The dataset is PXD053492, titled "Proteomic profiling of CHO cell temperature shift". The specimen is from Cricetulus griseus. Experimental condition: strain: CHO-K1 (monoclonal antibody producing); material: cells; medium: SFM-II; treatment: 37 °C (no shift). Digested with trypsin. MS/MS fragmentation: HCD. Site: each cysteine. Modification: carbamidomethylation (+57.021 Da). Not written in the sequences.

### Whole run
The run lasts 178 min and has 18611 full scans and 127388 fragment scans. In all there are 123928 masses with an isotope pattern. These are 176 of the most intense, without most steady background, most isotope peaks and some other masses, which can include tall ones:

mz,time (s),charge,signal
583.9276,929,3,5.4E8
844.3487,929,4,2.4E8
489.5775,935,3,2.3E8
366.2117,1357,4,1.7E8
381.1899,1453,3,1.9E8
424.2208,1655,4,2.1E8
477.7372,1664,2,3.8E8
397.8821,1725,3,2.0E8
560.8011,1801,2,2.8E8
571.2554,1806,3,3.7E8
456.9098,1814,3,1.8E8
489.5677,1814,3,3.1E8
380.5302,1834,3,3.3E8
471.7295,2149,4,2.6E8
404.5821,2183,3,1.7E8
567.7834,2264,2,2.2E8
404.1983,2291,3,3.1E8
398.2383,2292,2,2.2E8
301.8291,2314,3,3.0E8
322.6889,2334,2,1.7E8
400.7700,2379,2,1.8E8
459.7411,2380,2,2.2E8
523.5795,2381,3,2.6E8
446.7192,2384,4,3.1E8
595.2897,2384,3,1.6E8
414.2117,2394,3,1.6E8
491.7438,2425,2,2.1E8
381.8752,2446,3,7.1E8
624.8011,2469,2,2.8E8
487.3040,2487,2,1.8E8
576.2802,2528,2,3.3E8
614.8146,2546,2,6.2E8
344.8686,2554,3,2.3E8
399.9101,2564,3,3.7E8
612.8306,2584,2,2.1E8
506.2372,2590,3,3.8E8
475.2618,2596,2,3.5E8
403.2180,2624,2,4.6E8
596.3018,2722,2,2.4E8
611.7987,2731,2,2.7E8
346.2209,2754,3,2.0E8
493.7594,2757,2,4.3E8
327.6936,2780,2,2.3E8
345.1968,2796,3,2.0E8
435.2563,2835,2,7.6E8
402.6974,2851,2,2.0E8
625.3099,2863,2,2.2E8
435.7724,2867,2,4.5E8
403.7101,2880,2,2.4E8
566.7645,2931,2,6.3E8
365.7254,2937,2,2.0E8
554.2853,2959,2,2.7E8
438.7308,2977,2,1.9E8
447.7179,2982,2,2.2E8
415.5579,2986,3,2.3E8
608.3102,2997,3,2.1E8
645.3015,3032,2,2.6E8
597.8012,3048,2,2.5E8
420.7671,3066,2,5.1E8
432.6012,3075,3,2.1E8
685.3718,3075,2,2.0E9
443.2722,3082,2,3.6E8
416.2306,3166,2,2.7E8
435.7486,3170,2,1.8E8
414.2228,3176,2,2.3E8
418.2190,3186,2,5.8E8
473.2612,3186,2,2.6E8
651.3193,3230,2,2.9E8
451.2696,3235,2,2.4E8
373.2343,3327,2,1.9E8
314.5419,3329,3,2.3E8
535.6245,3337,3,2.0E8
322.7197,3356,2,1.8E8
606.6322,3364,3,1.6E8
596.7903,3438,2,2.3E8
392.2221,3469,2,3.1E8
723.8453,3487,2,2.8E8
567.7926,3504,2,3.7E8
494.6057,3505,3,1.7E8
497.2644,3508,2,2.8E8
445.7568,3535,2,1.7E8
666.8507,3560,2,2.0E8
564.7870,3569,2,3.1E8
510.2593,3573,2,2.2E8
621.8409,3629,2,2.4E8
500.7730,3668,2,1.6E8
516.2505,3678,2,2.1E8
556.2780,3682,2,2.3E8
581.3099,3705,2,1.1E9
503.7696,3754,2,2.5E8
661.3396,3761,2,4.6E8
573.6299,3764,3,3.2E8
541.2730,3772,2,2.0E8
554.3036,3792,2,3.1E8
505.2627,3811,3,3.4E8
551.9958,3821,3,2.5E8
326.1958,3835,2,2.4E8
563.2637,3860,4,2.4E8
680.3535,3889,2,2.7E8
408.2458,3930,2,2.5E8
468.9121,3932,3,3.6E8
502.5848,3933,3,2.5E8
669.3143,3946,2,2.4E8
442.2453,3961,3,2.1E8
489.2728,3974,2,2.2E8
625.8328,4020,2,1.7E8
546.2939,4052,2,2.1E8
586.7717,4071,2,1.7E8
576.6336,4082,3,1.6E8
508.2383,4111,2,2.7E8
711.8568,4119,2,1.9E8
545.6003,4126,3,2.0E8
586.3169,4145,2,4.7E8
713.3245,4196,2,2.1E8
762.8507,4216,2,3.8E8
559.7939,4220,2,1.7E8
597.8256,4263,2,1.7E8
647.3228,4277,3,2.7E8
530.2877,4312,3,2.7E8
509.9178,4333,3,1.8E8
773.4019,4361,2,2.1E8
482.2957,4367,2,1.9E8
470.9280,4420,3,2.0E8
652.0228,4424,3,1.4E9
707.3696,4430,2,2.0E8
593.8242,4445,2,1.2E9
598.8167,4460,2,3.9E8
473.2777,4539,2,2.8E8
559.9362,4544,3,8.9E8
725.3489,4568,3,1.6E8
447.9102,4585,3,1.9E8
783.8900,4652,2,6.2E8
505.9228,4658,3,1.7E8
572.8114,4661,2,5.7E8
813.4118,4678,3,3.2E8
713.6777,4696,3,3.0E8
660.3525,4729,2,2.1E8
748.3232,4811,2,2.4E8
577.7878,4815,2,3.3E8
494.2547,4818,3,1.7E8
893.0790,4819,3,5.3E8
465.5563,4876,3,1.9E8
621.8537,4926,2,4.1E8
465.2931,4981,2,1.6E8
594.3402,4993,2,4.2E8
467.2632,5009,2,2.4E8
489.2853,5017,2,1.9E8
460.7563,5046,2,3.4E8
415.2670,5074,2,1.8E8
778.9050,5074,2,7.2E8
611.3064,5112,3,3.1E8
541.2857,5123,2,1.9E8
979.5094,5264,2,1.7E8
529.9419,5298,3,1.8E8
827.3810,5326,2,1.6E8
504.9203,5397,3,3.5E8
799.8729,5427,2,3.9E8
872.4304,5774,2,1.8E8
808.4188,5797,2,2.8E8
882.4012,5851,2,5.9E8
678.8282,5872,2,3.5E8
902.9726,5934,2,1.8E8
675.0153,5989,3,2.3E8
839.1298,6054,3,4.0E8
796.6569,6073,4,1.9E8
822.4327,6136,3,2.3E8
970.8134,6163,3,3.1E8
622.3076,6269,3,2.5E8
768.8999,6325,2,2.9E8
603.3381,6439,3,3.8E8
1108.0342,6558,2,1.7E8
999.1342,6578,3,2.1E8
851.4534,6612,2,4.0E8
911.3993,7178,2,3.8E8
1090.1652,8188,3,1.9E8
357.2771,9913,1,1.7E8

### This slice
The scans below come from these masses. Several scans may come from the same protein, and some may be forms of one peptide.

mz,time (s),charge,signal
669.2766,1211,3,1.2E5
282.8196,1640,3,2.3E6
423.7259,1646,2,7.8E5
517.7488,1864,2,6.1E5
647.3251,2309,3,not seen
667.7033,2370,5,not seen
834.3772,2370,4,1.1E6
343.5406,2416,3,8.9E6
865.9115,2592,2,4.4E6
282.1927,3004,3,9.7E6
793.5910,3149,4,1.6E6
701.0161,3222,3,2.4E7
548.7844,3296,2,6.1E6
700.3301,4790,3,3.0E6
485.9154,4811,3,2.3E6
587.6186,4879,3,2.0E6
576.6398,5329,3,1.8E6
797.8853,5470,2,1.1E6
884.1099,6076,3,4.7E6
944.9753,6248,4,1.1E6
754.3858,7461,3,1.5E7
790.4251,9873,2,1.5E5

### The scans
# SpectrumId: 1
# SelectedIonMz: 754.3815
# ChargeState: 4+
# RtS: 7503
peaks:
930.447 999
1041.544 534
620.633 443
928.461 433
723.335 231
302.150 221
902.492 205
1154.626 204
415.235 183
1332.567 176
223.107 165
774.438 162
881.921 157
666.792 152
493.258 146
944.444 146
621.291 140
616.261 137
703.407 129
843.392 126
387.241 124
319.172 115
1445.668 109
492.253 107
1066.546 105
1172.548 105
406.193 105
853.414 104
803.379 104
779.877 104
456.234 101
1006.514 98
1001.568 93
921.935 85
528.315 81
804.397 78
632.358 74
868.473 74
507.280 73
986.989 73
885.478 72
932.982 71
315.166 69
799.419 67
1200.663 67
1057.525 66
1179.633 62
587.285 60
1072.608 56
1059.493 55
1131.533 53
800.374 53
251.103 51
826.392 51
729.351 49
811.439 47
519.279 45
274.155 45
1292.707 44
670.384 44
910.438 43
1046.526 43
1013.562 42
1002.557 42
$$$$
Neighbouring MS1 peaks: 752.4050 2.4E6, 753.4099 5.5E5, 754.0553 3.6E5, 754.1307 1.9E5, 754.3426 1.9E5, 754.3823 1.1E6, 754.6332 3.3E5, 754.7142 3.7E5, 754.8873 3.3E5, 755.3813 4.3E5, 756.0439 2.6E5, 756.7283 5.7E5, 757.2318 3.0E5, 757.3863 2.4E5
Top candidate: LKGIEEEEILPGFILCDLTNLCHSGR via the M+1 peak
Est. probability: 0.99
Alternative assignments: none found
Fragment annotation: 319.17 is y3, 456.23 is y4, 616.26 is y5, 729.35 is y6, 843.39 is y7, 944.44 is y8, 1057.53 is y9, 1172.55 is y10, 1332.57 is y11, 666.79 is y11++, 1445.67 is y12, 723.34 is y12++, 779.88 is y13++, 853.41 is y14++, 881.92 is y15++, 930.45 is y16++, 620.63 is y16+++, 986.99 is y17++, 670.38 is b6, 799.42 is b7, 928.46 is b8, 1041.54 is b9, 1154.63 is b10, 921.94 is y16-NH3++, 302.15 is int. PGF, 415.24 is int. LPGF, 528.32 is int. PGFIL

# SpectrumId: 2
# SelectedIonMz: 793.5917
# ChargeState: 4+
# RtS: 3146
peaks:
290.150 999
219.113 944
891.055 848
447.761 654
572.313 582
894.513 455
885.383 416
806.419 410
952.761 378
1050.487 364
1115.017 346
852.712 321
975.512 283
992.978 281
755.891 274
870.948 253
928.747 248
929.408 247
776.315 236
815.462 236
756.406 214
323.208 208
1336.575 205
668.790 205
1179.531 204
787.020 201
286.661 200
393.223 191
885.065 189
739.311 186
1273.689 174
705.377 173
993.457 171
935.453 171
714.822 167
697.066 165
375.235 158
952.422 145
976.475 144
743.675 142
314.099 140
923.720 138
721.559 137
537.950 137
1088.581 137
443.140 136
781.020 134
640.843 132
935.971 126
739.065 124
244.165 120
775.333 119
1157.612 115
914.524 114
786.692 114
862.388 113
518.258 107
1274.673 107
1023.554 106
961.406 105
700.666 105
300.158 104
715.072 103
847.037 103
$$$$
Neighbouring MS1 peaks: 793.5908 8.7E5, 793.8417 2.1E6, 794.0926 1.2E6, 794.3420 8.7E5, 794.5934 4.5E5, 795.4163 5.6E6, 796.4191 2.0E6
Top candidate: FAALDS(+79.97)EEEDDEETTEEKEPPKPGKDR
Est. probability: 0.95
Alternative assignments: none found
Fragment annotation: 572.31 is y5, 286.66 is y5++, 894.51 is y8, 447.76 is y8++, 1023.55 is y9, 640.84 is y11++, 705.38 is y12++, 755.89 is y13++, 806.42 is y14++, 537.95 is y14+++, 870.95 is y15++, 935.45 is y16++, 992.98 is y17++, 1050.49 is y18++, 700.67 is y18+++, 1115.02 is y19++, 743.68 is y19+++, 1179.53 is y20++, 786.69 is y20+++, 885.38 is y22+++, 923.72 is y23+++, 739.07 is y25++++, 219.11 is b2, 290.15 is b3, 518.26 is b5, 961.41 is b25+++, 323.21 is int. PPK, 739.31 is y25++++ M+1, 787.02 is y20+++ M+1

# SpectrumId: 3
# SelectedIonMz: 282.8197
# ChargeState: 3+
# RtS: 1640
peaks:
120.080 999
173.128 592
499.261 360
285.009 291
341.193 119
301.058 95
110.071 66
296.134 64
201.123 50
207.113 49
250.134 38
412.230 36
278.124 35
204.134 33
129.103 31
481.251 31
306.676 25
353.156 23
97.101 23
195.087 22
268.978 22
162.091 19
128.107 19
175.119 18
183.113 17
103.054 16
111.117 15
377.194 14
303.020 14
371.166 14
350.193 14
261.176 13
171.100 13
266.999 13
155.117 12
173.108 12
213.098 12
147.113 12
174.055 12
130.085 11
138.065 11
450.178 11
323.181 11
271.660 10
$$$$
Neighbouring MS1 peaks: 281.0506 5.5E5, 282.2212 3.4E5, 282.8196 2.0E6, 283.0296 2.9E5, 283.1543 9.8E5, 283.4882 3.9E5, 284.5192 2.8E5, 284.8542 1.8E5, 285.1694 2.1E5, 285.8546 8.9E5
Top candidate: FSISAHGK
Est. probability: 0.99
Alternative assignments: none found
Fragment annotation: 147.11 is y1, 204.13 is y2, 341.19 is y3, 171.10 is y3++, 412.23 is y4, 499.26 is y5, 250.13 is y5++, 306.68 is y6++, 350.19 is y7++, 129.10 is y1-H2O, 130.09 is y1-NH3, 323.18 is y3-H2O, 481.25 is y5-H2O, 207.11 is a2, 173.13 is int. SI-CO, 183.11 is int. SI-H2O, 195.09 is int. HG, 201.12 is int. SI, 278.12 is int. SAH-H2O, 296.13 is int. SAH, 353.16 is int. SAHG, 110.07 is imm(H), 120.08 is imm(F)

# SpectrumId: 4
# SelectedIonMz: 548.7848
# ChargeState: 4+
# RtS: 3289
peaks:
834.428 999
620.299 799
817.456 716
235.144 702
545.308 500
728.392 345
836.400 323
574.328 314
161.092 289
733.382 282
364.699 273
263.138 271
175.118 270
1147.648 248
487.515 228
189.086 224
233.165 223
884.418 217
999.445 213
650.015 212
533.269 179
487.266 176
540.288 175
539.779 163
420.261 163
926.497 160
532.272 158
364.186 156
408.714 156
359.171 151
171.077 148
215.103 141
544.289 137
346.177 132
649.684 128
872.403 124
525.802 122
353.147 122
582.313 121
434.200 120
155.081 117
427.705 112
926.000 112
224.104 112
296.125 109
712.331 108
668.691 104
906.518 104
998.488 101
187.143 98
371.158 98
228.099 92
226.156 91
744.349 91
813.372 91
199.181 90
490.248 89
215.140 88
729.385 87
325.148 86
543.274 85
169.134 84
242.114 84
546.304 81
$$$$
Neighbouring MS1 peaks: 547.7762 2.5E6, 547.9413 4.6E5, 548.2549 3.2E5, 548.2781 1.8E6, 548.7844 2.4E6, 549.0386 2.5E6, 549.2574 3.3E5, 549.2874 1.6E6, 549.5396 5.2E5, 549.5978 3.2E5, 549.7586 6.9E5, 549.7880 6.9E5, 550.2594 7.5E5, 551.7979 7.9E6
Top candidate: STGPSEPGGFKPPPKPVLEDR
Est. probability: 0.90
Alternative assignments: none found
Fragment annotation: 175.12 is y1, 532.27 is y4, 728.39 is y6, 364.70 is y6++, 525.80 is y9++, 1147.65 is y10, 574.33 is y10++, 817.46 is y15++, 545.31 is y15+++, 649.68 is y18+++, 487.52 is y18++++, 668.69 is y19+++, 189.09 is b2, 620.30 is b13++, 171.08 is b2-H2O, 228.10 is b3-H2O, 325.15 is b4-H2O, 161.09 is a2, 544.29 is prec-H2O++++, 224.10 is int. GPS-H2O, 242.11 is int. GPS, 359.17 is int. PGGF, 371.16 is int. GPSE, 420.26 is int. KPPP, 487.27 is int. PGGFK, 650.02 is y18+++ M+1

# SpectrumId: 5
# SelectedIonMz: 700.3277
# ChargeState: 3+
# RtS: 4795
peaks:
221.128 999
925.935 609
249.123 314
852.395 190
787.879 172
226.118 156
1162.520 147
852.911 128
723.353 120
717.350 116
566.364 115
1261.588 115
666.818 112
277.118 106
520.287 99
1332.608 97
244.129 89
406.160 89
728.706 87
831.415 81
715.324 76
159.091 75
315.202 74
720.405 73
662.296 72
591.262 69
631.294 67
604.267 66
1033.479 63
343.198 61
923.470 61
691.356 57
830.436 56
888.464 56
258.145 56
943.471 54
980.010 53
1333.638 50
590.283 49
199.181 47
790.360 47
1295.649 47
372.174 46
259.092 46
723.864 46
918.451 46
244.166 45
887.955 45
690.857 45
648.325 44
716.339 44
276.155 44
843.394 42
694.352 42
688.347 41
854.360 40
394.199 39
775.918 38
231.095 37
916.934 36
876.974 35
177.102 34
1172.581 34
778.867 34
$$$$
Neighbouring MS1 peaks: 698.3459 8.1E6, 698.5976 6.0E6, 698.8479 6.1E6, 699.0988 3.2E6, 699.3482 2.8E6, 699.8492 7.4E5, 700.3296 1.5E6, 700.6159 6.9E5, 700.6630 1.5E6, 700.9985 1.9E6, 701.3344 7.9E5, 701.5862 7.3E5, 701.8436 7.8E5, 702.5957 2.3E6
Top candidate: TFFEELAVEDKQAGEEEK
Est. probability: 0.99
Alternative assignments: none found
Fragment annotation: 276.16 is y2, 591.26 is y5, 662.30 is y6, 790.36 is y7, 918.45 is y8, 1033.48 is y9, 1162.52 is y10, 1261.59 is y11, 631.29 is y11++, 1332.61 is y12, 666.82 is y12++, 723.35 is y13++, 787.88 is y14++, 852.40 is y15++, 925.94 is y16++, 249.12 is b2, 258.15 is y2-H2O, 778.87 is y14-H2O++, 843.39 is y15-H2O++, 916.93 is y16-H2O++, 221.13 is a2, 231.10 is int. EE-CO, 244.13 is int. DK, 259.09 is int. EE, 277.12 is int. FE, 372.17 is int. EEL, 406.16 is int. FEE

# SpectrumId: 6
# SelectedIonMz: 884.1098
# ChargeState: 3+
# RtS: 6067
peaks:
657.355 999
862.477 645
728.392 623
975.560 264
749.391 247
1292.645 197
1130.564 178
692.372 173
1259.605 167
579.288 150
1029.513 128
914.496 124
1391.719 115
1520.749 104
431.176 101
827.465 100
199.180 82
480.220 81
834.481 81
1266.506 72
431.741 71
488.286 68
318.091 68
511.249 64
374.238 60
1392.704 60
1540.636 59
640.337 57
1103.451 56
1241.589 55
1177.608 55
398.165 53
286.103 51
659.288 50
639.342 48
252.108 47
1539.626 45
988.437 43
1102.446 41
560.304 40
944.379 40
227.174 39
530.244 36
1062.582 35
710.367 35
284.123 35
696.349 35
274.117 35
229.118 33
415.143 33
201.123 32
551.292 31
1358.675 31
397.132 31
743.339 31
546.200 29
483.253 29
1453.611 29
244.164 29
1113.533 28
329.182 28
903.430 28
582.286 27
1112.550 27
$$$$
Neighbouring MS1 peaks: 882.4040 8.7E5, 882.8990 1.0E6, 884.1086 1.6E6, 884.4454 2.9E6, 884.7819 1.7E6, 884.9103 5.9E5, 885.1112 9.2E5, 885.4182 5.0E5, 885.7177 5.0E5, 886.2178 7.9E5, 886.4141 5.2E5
Top candidate: HNVEVLGILSDDVETDSVAPGENLK
Est. probability: 0.99
Alternative assignments: none found
Fragment annotation: 374.24 is y3, 560.30 is y5, 657.36 is y6, 329.18 is y6++, 728.39 is y7, 827.47 is y8, 914.50 is y9, 1029.51 is y10, 1130.56 is y11, 1259.61 is y12, 1358.68 is y13, 252.11 is b2, 480.22 is b4, 579.29 is b5, 692.37 is b6, 749.39 is b7, 862.48 is b8, 431.74 is b8++, 975.56 is b9, 488.29 is b9++, 1062.58 is b10, 1177.61 is b11, 1292.65 is b12, 1391.72 is b13, 696.35 is b13++, 1520.75 is b14, 639.34 is y6-H2O, 640.34 is y6-NH3, 1112.55 is y11-H2O, 1113.53 is y11-NH3, 1241.59 is y12-H2O, 903.43 is b17-H2O++, 551.29 is a5, 834.48 is a8, 199.18 is int. IL-CO, 201.12 is int. LS, 227.17 is int. IL, 229.12 is int. VE, 284.12 is int. PGE, 318.09 is int. SDD, 398.17 is int. PGEN, 431.18 is int. LSDD, 511.25 is int. PGENL

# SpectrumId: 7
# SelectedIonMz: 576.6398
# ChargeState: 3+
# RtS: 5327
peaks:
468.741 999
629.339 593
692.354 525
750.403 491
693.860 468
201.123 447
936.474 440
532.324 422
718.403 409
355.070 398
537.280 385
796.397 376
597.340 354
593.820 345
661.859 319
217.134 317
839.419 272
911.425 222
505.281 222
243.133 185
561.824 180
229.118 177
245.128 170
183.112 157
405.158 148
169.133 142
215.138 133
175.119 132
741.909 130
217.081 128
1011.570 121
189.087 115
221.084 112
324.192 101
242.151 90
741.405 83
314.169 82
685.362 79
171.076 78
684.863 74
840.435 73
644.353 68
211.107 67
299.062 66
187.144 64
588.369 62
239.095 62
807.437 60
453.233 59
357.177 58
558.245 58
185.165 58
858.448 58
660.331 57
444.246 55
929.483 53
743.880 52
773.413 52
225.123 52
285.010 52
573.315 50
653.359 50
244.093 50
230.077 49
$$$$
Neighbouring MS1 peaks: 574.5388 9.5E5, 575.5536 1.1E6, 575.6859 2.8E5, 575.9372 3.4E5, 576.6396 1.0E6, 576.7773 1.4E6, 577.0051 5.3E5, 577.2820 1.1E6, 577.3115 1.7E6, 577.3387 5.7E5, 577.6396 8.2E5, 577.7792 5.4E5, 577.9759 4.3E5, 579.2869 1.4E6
Top candidate: EVLEALGEVM(+15.99)VNRPR
Est. probability: 0.99
Alternative assignments: none found
Fragment annotation: 175.12 is y1, 444.25 is y7++, 537.28 is y9++, 593.82 is y10++, 629.34 is y11++, 693.86 is y12++, 750.40 is y13++, 229.12 is b2, 505.28 is y9-CH4SO++, 561.82 is y10-CH4SO++, 597.34 is y11-CH4SO++, 661.86 is y12-CH4SO++, 718.40 is y13-CH4SO++, 211.11 is b2-H2O, 324.19 is b3-H2O, 453.23 is b4-H2O, 201.12 is a2, 242.15 is int. ALG, 314.17 is int. LEA

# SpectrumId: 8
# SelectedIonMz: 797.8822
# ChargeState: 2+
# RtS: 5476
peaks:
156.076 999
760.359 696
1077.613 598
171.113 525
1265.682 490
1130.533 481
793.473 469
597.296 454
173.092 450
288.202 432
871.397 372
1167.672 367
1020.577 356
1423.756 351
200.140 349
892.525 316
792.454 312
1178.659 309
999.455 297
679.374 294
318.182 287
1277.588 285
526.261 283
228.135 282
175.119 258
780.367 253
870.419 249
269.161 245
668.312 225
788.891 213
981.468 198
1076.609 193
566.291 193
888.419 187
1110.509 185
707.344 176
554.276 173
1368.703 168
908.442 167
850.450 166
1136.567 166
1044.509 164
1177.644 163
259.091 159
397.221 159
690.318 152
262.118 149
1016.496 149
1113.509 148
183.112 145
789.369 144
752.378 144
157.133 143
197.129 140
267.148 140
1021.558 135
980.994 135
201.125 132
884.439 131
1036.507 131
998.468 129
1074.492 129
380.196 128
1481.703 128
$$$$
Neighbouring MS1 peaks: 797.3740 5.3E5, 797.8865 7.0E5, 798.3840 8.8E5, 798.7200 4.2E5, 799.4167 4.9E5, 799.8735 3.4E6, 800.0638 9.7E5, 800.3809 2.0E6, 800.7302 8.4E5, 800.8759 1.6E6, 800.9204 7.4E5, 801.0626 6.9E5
Top candidate: IGFFNQQYAEQLH
Est. probability: 0.99
Alternative assignments: none found
Fragment annotation: 156.08 is y1, 269.16 is y2, 397.22 is y3, 526.26 is y4, 597.30 is y5, 760.36 is y6, 888.42 is y7, 1016.50 is y8, 1130.53 is y9, 1277.59 is y10, 1481.70 is y12, 171.11 is b2, 318.18 is b3, 707.34 is b6, 998.47 is b8, 380.20 is y3-NH3, 870.42 is y7-H2O, 871.40 is y7-NH3, 999.46 is y8-NH3, 1113.51 is y9-NH3, 690.32 is b6-NH3, 788.89 is prec-H2O++, 789.37 is prec-NH3++, 262.12 is int. FN

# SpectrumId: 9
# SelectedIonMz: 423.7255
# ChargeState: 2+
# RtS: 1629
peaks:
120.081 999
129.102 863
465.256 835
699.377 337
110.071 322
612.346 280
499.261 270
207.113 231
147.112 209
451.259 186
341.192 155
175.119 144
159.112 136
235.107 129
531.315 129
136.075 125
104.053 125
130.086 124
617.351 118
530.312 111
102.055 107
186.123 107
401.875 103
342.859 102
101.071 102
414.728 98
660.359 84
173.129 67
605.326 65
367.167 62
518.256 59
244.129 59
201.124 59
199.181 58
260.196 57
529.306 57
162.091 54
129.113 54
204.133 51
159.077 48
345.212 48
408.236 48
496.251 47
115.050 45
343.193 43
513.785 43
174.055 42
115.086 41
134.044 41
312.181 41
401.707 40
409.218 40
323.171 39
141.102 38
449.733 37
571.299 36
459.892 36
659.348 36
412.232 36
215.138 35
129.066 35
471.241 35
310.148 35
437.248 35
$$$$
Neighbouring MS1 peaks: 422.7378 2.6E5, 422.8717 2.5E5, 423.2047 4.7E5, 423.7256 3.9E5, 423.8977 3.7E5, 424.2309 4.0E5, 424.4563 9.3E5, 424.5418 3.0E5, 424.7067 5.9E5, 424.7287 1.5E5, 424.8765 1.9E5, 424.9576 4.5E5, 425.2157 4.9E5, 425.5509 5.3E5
The same neutral mass as scan 3, in a different charge state and at about the same time. The peaks in common include that scan's y1, y2, y3, y4 and y5.
Top candidate: FSISAHGK
Est. probability: 0.99
Alternative assignments: none found
Fragment annotation: 147.11 is y1, 204.13 is y2, 341.19 is y3, 412.23 is y4, 499.26 is y5, 612.35 is y6, 699.38 is y7, 235.11 is b2, 129.10 is y1-H2O, 130.09 is y1-NH3, 186.12 is y2-H2O, 207.11 is a2, 409.22 is int. ISAH, 110.07 is imm(H), 120.08 is imm(F)

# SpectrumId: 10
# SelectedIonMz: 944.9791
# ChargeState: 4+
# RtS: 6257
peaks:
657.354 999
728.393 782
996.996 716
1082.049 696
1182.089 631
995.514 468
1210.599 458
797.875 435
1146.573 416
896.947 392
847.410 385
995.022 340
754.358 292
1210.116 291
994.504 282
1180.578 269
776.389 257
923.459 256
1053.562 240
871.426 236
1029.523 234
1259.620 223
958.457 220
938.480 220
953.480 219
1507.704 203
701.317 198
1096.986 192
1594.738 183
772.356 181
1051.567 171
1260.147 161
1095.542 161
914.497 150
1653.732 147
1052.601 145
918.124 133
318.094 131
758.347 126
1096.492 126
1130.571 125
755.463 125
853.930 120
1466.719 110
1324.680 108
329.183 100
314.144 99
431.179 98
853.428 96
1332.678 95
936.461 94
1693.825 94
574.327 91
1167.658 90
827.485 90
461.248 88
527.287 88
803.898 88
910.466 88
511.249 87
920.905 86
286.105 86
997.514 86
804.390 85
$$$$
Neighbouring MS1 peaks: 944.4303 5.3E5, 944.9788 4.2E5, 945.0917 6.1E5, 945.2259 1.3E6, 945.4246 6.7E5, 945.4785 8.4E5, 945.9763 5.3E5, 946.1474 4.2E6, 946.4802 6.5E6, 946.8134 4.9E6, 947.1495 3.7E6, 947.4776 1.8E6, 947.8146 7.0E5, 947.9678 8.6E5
Compared with scan 6, the neutral mass is about 1126.58 Da heavier. The peaks in common include that scan's y6, y6++, y7, y9, y10, y11 and y12. Shifted by that mass, divided by the ion's charge: that scan's b8++ to 995.02 (b18++ here), b9++ to 1051.57 (b19++ here).
Top candidate: GQQLVMMPNKHNVEVLGILSDDVETDSVAPGENLK
Est. probability: 0.90
Alternative assignments: none found
Fragment annotation: 657.35 is y6, 329.18 is y6++, 728.39 is y7, 914.50 is y9, 1029.52 is y10, 1130.57 is y11, 1259.62 is y12, 314.14 is b3, 803.90 is b14++, 853.43 is b15++, 938.48 is b17++, 995.02 is b18++, 1051.57 is b19++, 1210.12 is b22++, 1466.72 is b27-H2O++, 1693.83 is b32-NH3++, 318.09 is int. SDD, 431.18 is int. LSDD, 511.25 is int. PGENL, 853.93 is b15++ M+1

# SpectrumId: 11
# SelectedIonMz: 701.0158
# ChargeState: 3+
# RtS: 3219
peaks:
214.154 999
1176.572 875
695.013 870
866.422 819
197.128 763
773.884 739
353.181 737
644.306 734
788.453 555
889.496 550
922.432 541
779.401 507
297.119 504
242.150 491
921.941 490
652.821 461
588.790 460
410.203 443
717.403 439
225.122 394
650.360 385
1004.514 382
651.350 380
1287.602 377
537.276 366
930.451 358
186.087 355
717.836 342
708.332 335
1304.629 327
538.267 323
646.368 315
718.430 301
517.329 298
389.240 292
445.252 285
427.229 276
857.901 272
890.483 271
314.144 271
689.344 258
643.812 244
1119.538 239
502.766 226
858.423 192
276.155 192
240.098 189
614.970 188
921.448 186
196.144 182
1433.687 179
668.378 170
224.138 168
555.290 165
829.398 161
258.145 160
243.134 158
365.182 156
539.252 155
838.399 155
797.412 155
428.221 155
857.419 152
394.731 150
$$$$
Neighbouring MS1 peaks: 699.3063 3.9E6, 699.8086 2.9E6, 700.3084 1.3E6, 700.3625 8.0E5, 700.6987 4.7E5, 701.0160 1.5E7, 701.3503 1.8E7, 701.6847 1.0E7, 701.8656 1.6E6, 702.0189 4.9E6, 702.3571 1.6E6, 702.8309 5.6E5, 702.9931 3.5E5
Top candidate: QLQGQLEQGDDTAAEKLEK
Est. probability: 0.99
Alternative assignments: none found
Fragment annotation: 276.16 is y2, 389.24 is y3, 517.33 is y4, 646.37 is y5, 717.40 is y6, 788.45 is y7, 394.73 is y7++, 889.50 is y8, 445.25 is y8++, 1004.51 is y9, 502.77 is y9++, 1119.54 is y10, 1176.57 is y11, 588.79 is y11++, 1304.63 is y12, 652.82 is y12++, 1433.69 is y13, 773.88 is y14++, 866.42 is y16++, 930.45 is y17++, 242.15 is b2, 427.23 is b4, 555.29 is b5, 668.38 is b6, 797.41 is b7, 258.15 is y2-H2O, 1287.60 is y12-NH3, 643.81 is y12-H2O++, 644.31 is y12-NH3++, 708.33 is y13-H2O++, 829.40 is y15-NH3++, 857.42 is y16-H2O++, 857.90 is y16-NH3++, 921.45 is y17-H2O++, 921.94 is y17-NH3++, 224.14 is b2-H2O, 225.12 is b2-NH3, 353.18 is b3-NH3, 410.20 is b4-NH3, 537.28 is b5-H2O, 538.27 is b5-NH3, 650.36 is b6-H2O, 651.35 is b6-NH3, 779.40 is b7-H2O, 214.15 is a2, 695.01 is prec-H2O+++, 186.09 is int. QG, 243.13 is int. LE, 314.14 is int. QGQ

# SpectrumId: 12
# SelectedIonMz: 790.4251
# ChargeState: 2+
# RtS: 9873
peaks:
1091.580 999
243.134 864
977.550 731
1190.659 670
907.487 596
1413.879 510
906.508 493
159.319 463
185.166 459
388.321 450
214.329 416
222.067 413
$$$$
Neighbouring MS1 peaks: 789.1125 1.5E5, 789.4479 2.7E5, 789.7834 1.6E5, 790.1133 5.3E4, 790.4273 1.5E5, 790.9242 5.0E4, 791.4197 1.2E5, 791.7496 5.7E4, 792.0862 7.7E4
Top candidate: ELFVNADLYIVAGR
Est. probability: 0.90
Alternative assignments: none found
Fragment annotation: 906.51 is y8, 977.55 is y9, 1091.58 is y10, 1190.66 is y11, 243.13 is b2

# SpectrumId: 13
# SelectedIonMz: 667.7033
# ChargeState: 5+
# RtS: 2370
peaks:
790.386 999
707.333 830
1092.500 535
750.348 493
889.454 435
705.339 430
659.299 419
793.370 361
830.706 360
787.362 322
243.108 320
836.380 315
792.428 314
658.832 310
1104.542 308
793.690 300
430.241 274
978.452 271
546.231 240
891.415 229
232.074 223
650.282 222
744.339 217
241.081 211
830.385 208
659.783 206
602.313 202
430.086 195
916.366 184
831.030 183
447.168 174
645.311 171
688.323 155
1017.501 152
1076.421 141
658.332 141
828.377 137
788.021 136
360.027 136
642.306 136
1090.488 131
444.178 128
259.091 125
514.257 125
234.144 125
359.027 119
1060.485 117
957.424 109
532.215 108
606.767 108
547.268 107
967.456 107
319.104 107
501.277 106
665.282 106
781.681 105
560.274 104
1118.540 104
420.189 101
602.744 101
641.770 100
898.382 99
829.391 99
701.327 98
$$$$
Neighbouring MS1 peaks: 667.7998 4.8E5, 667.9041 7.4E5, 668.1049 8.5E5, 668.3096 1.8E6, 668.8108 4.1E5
Top candidate: AKNAEQGEEEEGEEEDGRTKPNDPYANLSK
Est. probability: 0.90
Alternative assignments: none found
Fragment annotation: 234.14 is y2, 792.43 is y7, 1118.54 is y10, 967.46 is y17++, 645.31 is y17+++, 688.32 is y18+++, 1060.49 is y19++, 707.33 is y19+++, 750.35 is y20+++, 793.37 is y21+++, 836.38 is y22+++, 898.38 is y24+++, 514.26 is b5, 828.38 is b8, 957.42 is b9, 916.37 is b17++, 889.45 is y8-H2O
Probably mixed in: CASQVGMTAPGTR/2 at m/z 668.31, with 232.07 is b2, 319.10 is b3, 430.24 is y4, 501.28 is y5, 546.23 is b5, 790.39 is y8, 1104.54 is y11

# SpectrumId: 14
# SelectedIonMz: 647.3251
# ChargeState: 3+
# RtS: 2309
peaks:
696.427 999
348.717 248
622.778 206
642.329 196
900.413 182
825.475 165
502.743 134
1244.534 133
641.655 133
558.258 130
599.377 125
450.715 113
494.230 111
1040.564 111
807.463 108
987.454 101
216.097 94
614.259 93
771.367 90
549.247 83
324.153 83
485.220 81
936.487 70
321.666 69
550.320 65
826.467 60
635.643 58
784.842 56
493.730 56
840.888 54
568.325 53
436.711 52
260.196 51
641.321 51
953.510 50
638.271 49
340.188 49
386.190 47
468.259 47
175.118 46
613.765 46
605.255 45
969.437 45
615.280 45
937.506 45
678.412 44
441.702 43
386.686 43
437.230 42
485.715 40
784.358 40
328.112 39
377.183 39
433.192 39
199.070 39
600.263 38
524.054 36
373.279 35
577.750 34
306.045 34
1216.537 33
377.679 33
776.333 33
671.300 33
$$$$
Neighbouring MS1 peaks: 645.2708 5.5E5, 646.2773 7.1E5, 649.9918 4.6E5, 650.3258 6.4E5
Top candidate: RKNQDEESQEPPELLK
Est. probability: 0.99
Alternative assignments: none found
Fragment annotation: 260.20 is y2, 373.28 is y3, 599.38 is y5, 696.43 is y6, 348.72 is y6++, 825.48 is y7, 1040.56 is y9, 642.33 is b5, 321.67 is b5++, 771.37 is b6, 386.19 is b6++, 900.41 is b7, 450.72 is b7++, 987.45 is b8, 494.23 is b8++, 558.26 is b9++, 1244.53 is b10, 622.78 is b10++, 671.30 is b11++, 784.36 is b13++, 840.89 is b14++, 678.41 is y6-H2O, 807.46 is y7-H2O, 936.49 is y8-NH3, 468.26 is y8-H2O++, 377.18 is b6-H2O++, 377.68 is b6-NH3++, 441.70 is b7-H2O++, 969.44 is b8-H2O, 485.22 is b8-H2O++, 485.72 is b8-NH3++, 549.25 is b9-H2O++, 613.77 is b10-H2O++, 614.26 is b10-NH3++, 641.32 is prec-H2O+++, 641.66 is prec-NH3+++, 216.10 is int. SQ, 324.15 is int. EPP, 340.19 is int. PEL, 550.32 is int. PPELL

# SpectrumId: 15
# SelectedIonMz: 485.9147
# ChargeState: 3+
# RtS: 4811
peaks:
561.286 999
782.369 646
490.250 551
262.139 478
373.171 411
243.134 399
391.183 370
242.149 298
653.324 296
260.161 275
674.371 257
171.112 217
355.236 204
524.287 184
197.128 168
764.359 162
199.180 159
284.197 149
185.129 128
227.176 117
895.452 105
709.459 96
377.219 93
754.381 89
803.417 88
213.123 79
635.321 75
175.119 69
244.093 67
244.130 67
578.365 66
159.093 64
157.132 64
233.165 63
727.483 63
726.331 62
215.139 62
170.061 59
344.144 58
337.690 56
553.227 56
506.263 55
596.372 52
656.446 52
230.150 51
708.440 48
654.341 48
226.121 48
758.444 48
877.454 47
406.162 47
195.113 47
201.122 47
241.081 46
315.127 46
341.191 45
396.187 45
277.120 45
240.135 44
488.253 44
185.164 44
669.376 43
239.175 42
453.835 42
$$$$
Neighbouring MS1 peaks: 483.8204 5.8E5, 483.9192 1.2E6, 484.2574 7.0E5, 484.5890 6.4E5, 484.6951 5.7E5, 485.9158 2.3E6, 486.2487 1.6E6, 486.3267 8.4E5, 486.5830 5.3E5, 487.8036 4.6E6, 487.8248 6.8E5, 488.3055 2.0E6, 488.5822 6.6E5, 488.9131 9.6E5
Top candidate: KTFFEELAVEDK
Est. probability: 0.99
Alternative assignments: none found
Fragment annotation: 262.14 is y2, 391.18 is y3, 490.25 is y4, 561.29 is y5, 674.37 is y6, 337.69 is y6++, 803.42 is y7, 230.15 is b2, 377.22 is b3, 524.29 is b4, 653.32 is b5, 782.37 is b6, 895.45 is b7, 244.13 is y2-H2O, 373.17 is y3-H2O, 213.12 is b2-NH3, 635.32 is b5-H2O, 764.36 is b6-H2O, 877.45 is b7-H2O, 754.38 is a6, 157.13 is int. LA-CO, 171.11 is int. AV, 185.13 is int. LA, 215.14 is int. EL-CO, 243.13 is int. EL, 277.12 is int. FE, 284.20 is int. LAV, 344.14 is int. VED, 406.16 is int. FEE, 553.23 is int. FFEE

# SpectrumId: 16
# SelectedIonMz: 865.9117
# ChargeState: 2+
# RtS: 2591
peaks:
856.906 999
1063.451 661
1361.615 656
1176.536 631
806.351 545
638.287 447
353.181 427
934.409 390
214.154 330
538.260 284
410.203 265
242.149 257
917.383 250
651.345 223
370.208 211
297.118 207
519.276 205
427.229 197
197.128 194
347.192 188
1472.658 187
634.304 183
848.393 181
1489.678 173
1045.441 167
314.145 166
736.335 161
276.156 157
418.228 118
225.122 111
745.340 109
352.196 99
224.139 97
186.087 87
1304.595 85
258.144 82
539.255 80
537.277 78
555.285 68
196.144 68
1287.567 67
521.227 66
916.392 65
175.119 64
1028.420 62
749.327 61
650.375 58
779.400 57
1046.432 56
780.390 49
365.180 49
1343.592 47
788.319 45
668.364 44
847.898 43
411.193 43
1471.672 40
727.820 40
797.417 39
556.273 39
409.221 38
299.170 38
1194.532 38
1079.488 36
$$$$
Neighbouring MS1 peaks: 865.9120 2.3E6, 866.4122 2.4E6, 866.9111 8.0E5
Against scan 11, this peptide measures about 370.22 Da lighter. The peaks in common include that scan's b2, b4, b5, b7 and y2. Moved by the same mass: scan 11's y6 to 347.19 (y3 here), y7 to 418.23 (y4 here), y8 to 519.28 (y5 here), y9 to 634.30 (y6 here), y10 to 749.33 (y7 here).
Top candidate: QLQGQLEQGDDTAAEK
Est. probability: 0.99
Alternative assignments: none found
Fragment annotation: 276.16 is y2, 347.19 is y3, 418.23 is y4, 519.28 is y5, 634.30 is y6, 749.33 is y7, 806.35 is y8, 934.41 is y9, 1063.45 is y10, 1176.54 is y11, 1304.60 is y12, 1361.62 is y13, 1489.68 is y14, 745.34 is y14++, 242.15 is b2, 370.21 is b3, 427.23 is b4, 555.29 is b5, 797.42 is b7, 258.14 is y2-H2O, 916.39 is y9-H2O, 917.38 is y9-NH3, 1045.44 is y10-H2O, 1046.43 is y10-NH3, 1287.57 is y12-NH3, 1471.67 is y14-H2O, 1472.66 is y14-NH3, 736.34 is y14-H2O++, 224.14 is b2-H2O, 225.12 is b2-NH3, 352.20 is b3-H2O, 353.18 is b3-NH3, 409.22 is b4-H2O, 410.20 is b4-NH3, 537.28 is b5-H2O, 538.26 is b5-NH3, 651.35 is b6-NH3, 779.40 is b7-H2O, 780.39 is b7-NH3, 1194.53 is b11-H2O, 214.15 is a2, 856.91 is prec-H2O++, 186.09 is int. QG, 299.17 is int. LQG, 314.15 is int. QGQ

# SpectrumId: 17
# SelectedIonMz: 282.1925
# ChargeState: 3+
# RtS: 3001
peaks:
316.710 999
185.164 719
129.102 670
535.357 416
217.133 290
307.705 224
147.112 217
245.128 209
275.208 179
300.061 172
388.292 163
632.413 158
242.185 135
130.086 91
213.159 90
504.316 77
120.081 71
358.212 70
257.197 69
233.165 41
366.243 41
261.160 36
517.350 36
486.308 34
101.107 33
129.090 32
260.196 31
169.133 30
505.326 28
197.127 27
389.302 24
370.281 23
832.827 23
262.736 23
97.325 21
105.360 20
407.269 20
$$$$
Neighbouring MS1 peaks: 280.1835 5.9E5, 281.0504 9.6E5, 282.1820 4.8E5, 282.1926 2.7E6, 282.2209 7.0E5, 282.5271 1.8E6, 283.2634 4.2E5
Top candidate: LVPFLKK
Est. probability: 0.99
Alternative assignments: none found
Fragment annotation: 147.11 is y1, 275.21 is y2, 388.29 is y3, 535.36 is y4, 632.41 is y5, 316.71 is y5++, 366.24 is y6++, 213.16 is b2, 129.10 is y1-H2O, 130.09 is y1-NH3, 257.20 is y2-H2O, 370.28 is y3-H2O, 517.35 is y4-H2O, 185.16 is a2, 169.13 is int. VP-CO, 197.13 is int. VP, 217.13 is int. PF-CO, 233.17 is int. FL-CO, 242.19 is int. LK, 245.13 is int. PF, 261.16 is int. FL, 358.21 is int. PFL, 486.31 is int. PFLK, 101.11 is imm(K), 120.08 is imm(F)

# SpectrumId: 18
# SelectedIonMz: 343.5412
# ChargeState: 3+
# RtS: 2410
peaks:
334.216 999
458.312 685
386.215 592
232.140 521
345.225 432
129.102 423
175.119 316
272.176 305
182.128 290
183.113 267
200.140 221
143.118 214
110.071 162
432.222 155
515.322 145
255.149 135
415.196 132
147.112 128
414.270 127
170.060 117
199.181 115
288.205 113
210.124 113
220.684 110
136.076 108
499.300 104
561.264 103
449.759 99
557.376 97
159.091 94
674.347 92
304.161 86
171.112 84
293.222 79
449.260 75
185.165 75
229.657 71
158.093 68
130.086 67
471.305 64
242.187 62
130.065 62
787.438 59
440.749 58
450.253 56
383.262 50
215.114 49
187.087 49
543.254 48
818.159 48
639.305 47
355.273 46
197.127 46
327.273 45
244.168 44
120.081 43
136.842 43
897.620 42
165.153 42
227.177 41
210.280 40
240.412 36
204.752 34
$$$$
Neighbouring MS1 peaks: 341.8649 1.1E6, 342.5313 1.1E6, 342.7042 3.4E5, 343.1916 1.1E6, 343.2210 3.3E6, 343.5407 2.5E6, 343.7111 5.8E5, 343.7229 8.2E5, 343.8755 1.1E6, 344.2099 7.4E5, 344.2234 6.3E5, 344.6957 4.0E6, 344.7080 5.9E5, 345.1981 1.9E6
Top candidate: LKLLEQER
Est. probability: 0.90
Alternative assignments: none found
Fragment annotation: 175.12 is y1, 304.16 is y2, 432.22 is y3, 561.26 is y4, 674.35 is y5, 787.44 is y6, 242.19 is b2, 355.27 is b3, 158.09 is y1-NH3, 415.20 is y3-NH3, 543.25 is y4-H2O, 449.26 is y7-H2O++, 449.76 is y7-NH3++, 327.27 is a3

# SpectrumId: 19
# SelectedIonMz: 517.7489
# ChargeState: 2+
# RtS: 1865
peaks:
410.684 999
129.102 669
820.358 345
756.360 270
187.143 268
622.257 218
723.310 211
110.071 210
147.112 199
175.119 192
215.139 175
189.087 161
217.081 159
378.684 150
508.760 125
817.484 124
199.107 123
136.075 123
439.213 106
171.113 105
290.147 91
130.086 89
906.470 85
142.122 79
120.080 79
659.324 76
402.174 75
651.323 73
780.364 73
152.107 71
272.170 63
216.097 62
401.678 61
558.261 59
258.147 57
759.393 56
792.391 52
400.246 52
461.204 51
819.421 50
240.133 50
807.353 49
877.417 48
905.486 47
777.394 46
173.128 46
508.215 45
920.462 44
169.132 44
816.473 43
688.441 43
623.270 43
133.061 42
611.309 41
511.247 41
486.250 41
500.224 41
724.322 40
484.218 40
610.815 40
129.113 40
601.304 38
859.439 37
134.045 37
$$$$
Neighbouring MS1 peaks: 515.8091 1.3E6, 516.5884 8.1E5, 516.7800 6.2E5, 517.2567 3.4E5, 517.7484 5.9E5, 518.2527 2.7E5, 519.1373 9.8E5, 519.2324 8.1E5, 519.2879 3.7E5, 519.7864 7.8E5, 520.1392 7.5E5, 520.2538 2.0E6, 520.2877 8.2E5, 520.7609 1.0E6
Top candidate: LTPTNGEM(+15.99)R
Est. probability: 0.99
Alternative assignments: none found
Fragment annotation: 175.12 is y1, 508.22 is y4, 622.26 is y5, 723.31 is y6, 820.36 is y7, 410.68 is y7++, 461.20 is y8++, 215.14 is b2, 558.26 is y5-CH4SO, 756.36 is y7-CH4SO, 378.68 is y7-CH4SO++, 401.68 is y7-H2O++, 402.17 is y7-NH3++, 187.14 is a2, 129.11 is imm(R)

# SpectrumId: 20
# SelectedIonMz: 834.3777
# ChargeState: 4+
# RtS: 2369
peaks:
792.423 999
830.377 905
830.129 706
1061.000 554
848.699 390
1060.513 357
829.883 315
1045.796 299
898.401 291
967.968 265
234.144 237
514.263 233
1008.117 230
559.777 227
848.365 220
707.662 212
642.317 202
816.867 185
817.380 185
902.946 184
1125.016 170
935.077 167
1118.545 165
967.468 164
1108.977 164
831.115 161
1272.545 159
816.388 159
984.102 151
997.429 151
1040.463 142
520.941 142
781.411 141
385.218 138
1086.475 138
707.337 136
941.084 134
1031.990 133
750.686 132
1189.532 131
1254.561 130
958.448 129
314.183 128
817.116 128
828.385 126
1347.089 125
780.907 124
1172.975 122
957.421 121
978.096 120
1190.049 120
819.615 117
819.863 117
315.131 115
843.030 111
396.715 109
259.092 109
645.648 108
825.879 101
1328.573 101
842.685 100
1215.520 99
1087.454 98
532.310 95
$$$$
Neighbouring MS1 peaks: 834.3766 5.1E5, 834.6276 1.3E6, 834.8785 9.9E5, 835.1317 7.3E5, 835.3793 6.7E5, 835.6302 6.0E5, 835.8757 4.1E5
Same neutral mass as scan 13, in a different charge state and at about the same time. The peaks in common include that scan's b8, b9, y2, y7, y10, y17++, y19+++ and y24+++.
Top candidate: AKNAEQGEEEEGEEEDGRTKPNDPYANLSK
Est. probability: 0.99
Alternative assignments: none found
Fragment annotation: 234.14 is y2, 532.31 is y5, 792.42 is y7, 396.72 is y7++, 1118.55 is y10, 559.78 is y10++, 780.91 is y14++, 520.94 is y14+++, 902.95 is y16++, 967.47 is y17++, 1031.99 is y18++, 1060.51 is y19++, 707.34 is y19+++, 1125.02 is y20++, 1189.53 is y21++, 1347.09 is y24++, 898.40 is y24+++, 941.08 is y25+++, 984.10 is y26+++, 1045.80 is y28+++, 314.18 is b3, 385.22 is b4, 514.26 is b5, 642.32 is b6, 828.39 is b8, 957.42 is b9, 1086.48 is b10, 1215.52 is b11, 1272.55 is b12, 1108.98 is b20++, 848.37 is b23+++, 935.08 is b25+++, 958.45 is y17-H2O++, 829.88 is prec-H2O++++, 830.13 is prec-NH3++++, 259.09 is int. EE, 315.13 is int. NAE, 781.41 is y14++ M+1, 830.38 is prec-NH3++++ M+1, 848.70 is b23+++ M+1, 967.97 is y17++ M+1

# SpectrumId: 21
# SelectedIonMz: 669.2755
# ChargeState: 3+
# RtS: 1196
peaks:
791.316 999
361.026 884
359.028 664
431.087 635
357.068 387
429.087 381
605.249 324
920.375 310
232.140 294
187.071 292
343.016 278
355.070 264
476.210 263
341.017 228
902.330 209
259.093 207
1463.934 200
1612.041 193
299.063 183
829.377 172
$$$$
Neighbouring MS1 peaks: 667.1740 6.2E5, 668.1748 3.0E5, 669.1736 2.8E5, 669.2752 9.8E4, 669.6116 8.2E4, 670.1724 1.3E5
Top candidate: AKNAEQGEEEEGEEEDGR
Est. probability: 0.90
Alternative assignments: none found
Fragment annotation: 232.14 is y2, 476.21 is y4, 605.25 is y5, 791.32 is y7

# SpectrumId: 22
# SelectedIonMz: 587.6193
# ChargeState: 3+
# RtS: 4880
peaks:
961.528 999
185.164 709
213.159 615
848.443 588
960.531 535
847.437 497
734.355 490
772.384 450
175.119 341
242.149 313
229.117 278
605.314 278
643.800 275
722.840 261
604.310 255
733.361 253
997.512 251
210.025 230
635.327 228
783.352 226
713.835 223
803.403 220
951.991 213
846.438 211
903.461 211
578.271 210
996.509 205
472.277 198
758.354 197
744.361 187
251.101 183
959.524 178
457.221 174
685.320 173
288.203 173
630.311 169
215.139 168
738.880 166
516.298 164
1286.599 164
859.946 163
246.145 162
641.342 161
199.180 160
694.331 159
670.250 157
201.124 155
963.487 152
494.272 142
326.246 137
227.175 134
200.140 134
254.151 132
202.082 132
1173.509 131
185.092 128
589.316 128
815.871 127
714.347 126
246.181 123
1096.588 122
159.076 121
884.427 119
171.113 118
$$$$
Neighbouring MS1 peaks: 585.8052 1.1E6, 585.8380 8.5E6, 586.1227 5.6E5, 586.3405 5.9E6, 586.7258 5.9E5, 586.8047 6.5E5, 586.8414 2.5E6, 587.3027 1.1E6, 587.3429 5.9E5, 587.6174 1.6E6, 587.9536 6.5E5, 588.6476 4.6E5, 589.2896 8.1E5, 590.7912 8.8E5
Top candidate: KDIHFMPCSGLTGANL
Est. probability: 0.85
Alternative assignments: KDIHFMPCSGLTGANI (0.10)
These differ only by I and L, which have the same mass.
Fragment annotation, taking the likeliest candidate: 246.15 is y2, 494.27 is b4, 641.34 is b5, 772.38 is b6, 1173.51 is b10, 1286.60 is b11, 643.80 is b11++, 694.33 is b12++, 722.84 is b13++, 758.35 is b14++, 229.12 is y2-NH3, 685.32 is b12-H2O++, 713.84 is b13-H2O++

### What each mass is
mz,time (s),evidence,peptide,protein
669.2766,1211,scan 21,AKNAEQGEEEEGEEEDGR,Abcf1
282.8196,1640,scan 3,FSISAHGK,Abcf1
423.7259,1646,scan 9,FSISAHGK,Abcf1
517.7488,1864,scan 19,LTPTNGEM(+15.99)R,Abcf1
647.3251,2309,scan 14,RKNQDEESQEPPELLK,Abcf1
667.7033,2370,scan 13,AKNAEQGEEEEGEEEDGRTKPNDPYANLSK,Abcf1
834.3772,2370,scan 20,AKNAEQGEEEEGEEEDGRTKPNDPYANLSK,Abcf1
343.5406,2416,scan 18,LKLLEQER,Abcf1
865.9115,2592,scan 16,QLQGQLEQGDDTAAEK,Abcf1
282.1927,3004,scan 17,LVPFLKK,Gspt1
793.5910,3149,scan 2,FAALDS(+79.97)EEEDDEETTEEKEPPKPGKDR,Abcf1
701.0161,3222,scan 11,QLQGQLEQGDDTAAEKLEK,Abcf1
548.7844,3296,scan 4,STGPSEPGGFKPPPKPVLEDR,Mrpl19
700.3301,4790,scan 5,TFFEELAVEDKQAGEEEK,Abcf1
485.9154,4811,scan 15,KTFFEELAVEDK,Abcf1
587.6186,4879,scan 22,KDIHFMPCSGLTGANL,Gspt1
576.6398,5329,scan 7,EVLEALGEVM(+15.99)VNRPR,Abcf1
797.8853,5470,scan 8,IGFFNQQYAEQLH,Abcf1
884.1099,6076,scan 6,HNVEVLGILSDDVETDSVAPGENLK,Gspt1
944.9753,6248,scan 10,GQQLVMMPNKHNVEVLGILSDDVETDSVAPGENLK,Gspt1
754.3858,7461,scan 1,LKGIEEEEILPGFILCDLTNLCHSGR via the M+1 peak,Gspt1
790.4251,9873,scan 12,ELFVNADLYIVAGR,Abcf1

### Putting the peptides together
- Scans 1, 6, 10, 17 and 22: 5 peptides of G1 to S phase transition 1 (Gspt1, A0A8C2QF63). These scans cover residues 375-381, 388-403, 463-497 and 500-525 of its 633 residues.
- Scans 2, 3, 5, 7, 8, 9, 11, 12, 13, 14, 15, 16, 18, 19, 20 and 21: 14 peptides of ATP-binding cassette sub-family F member 1 (Abcf1, A0A9J7J6T0). These scans cover residues 39-57, 195-221, 224-253, 307-328, 386-412, 586-601, 673-681, 688-700 and 828-842 of its 843 residues.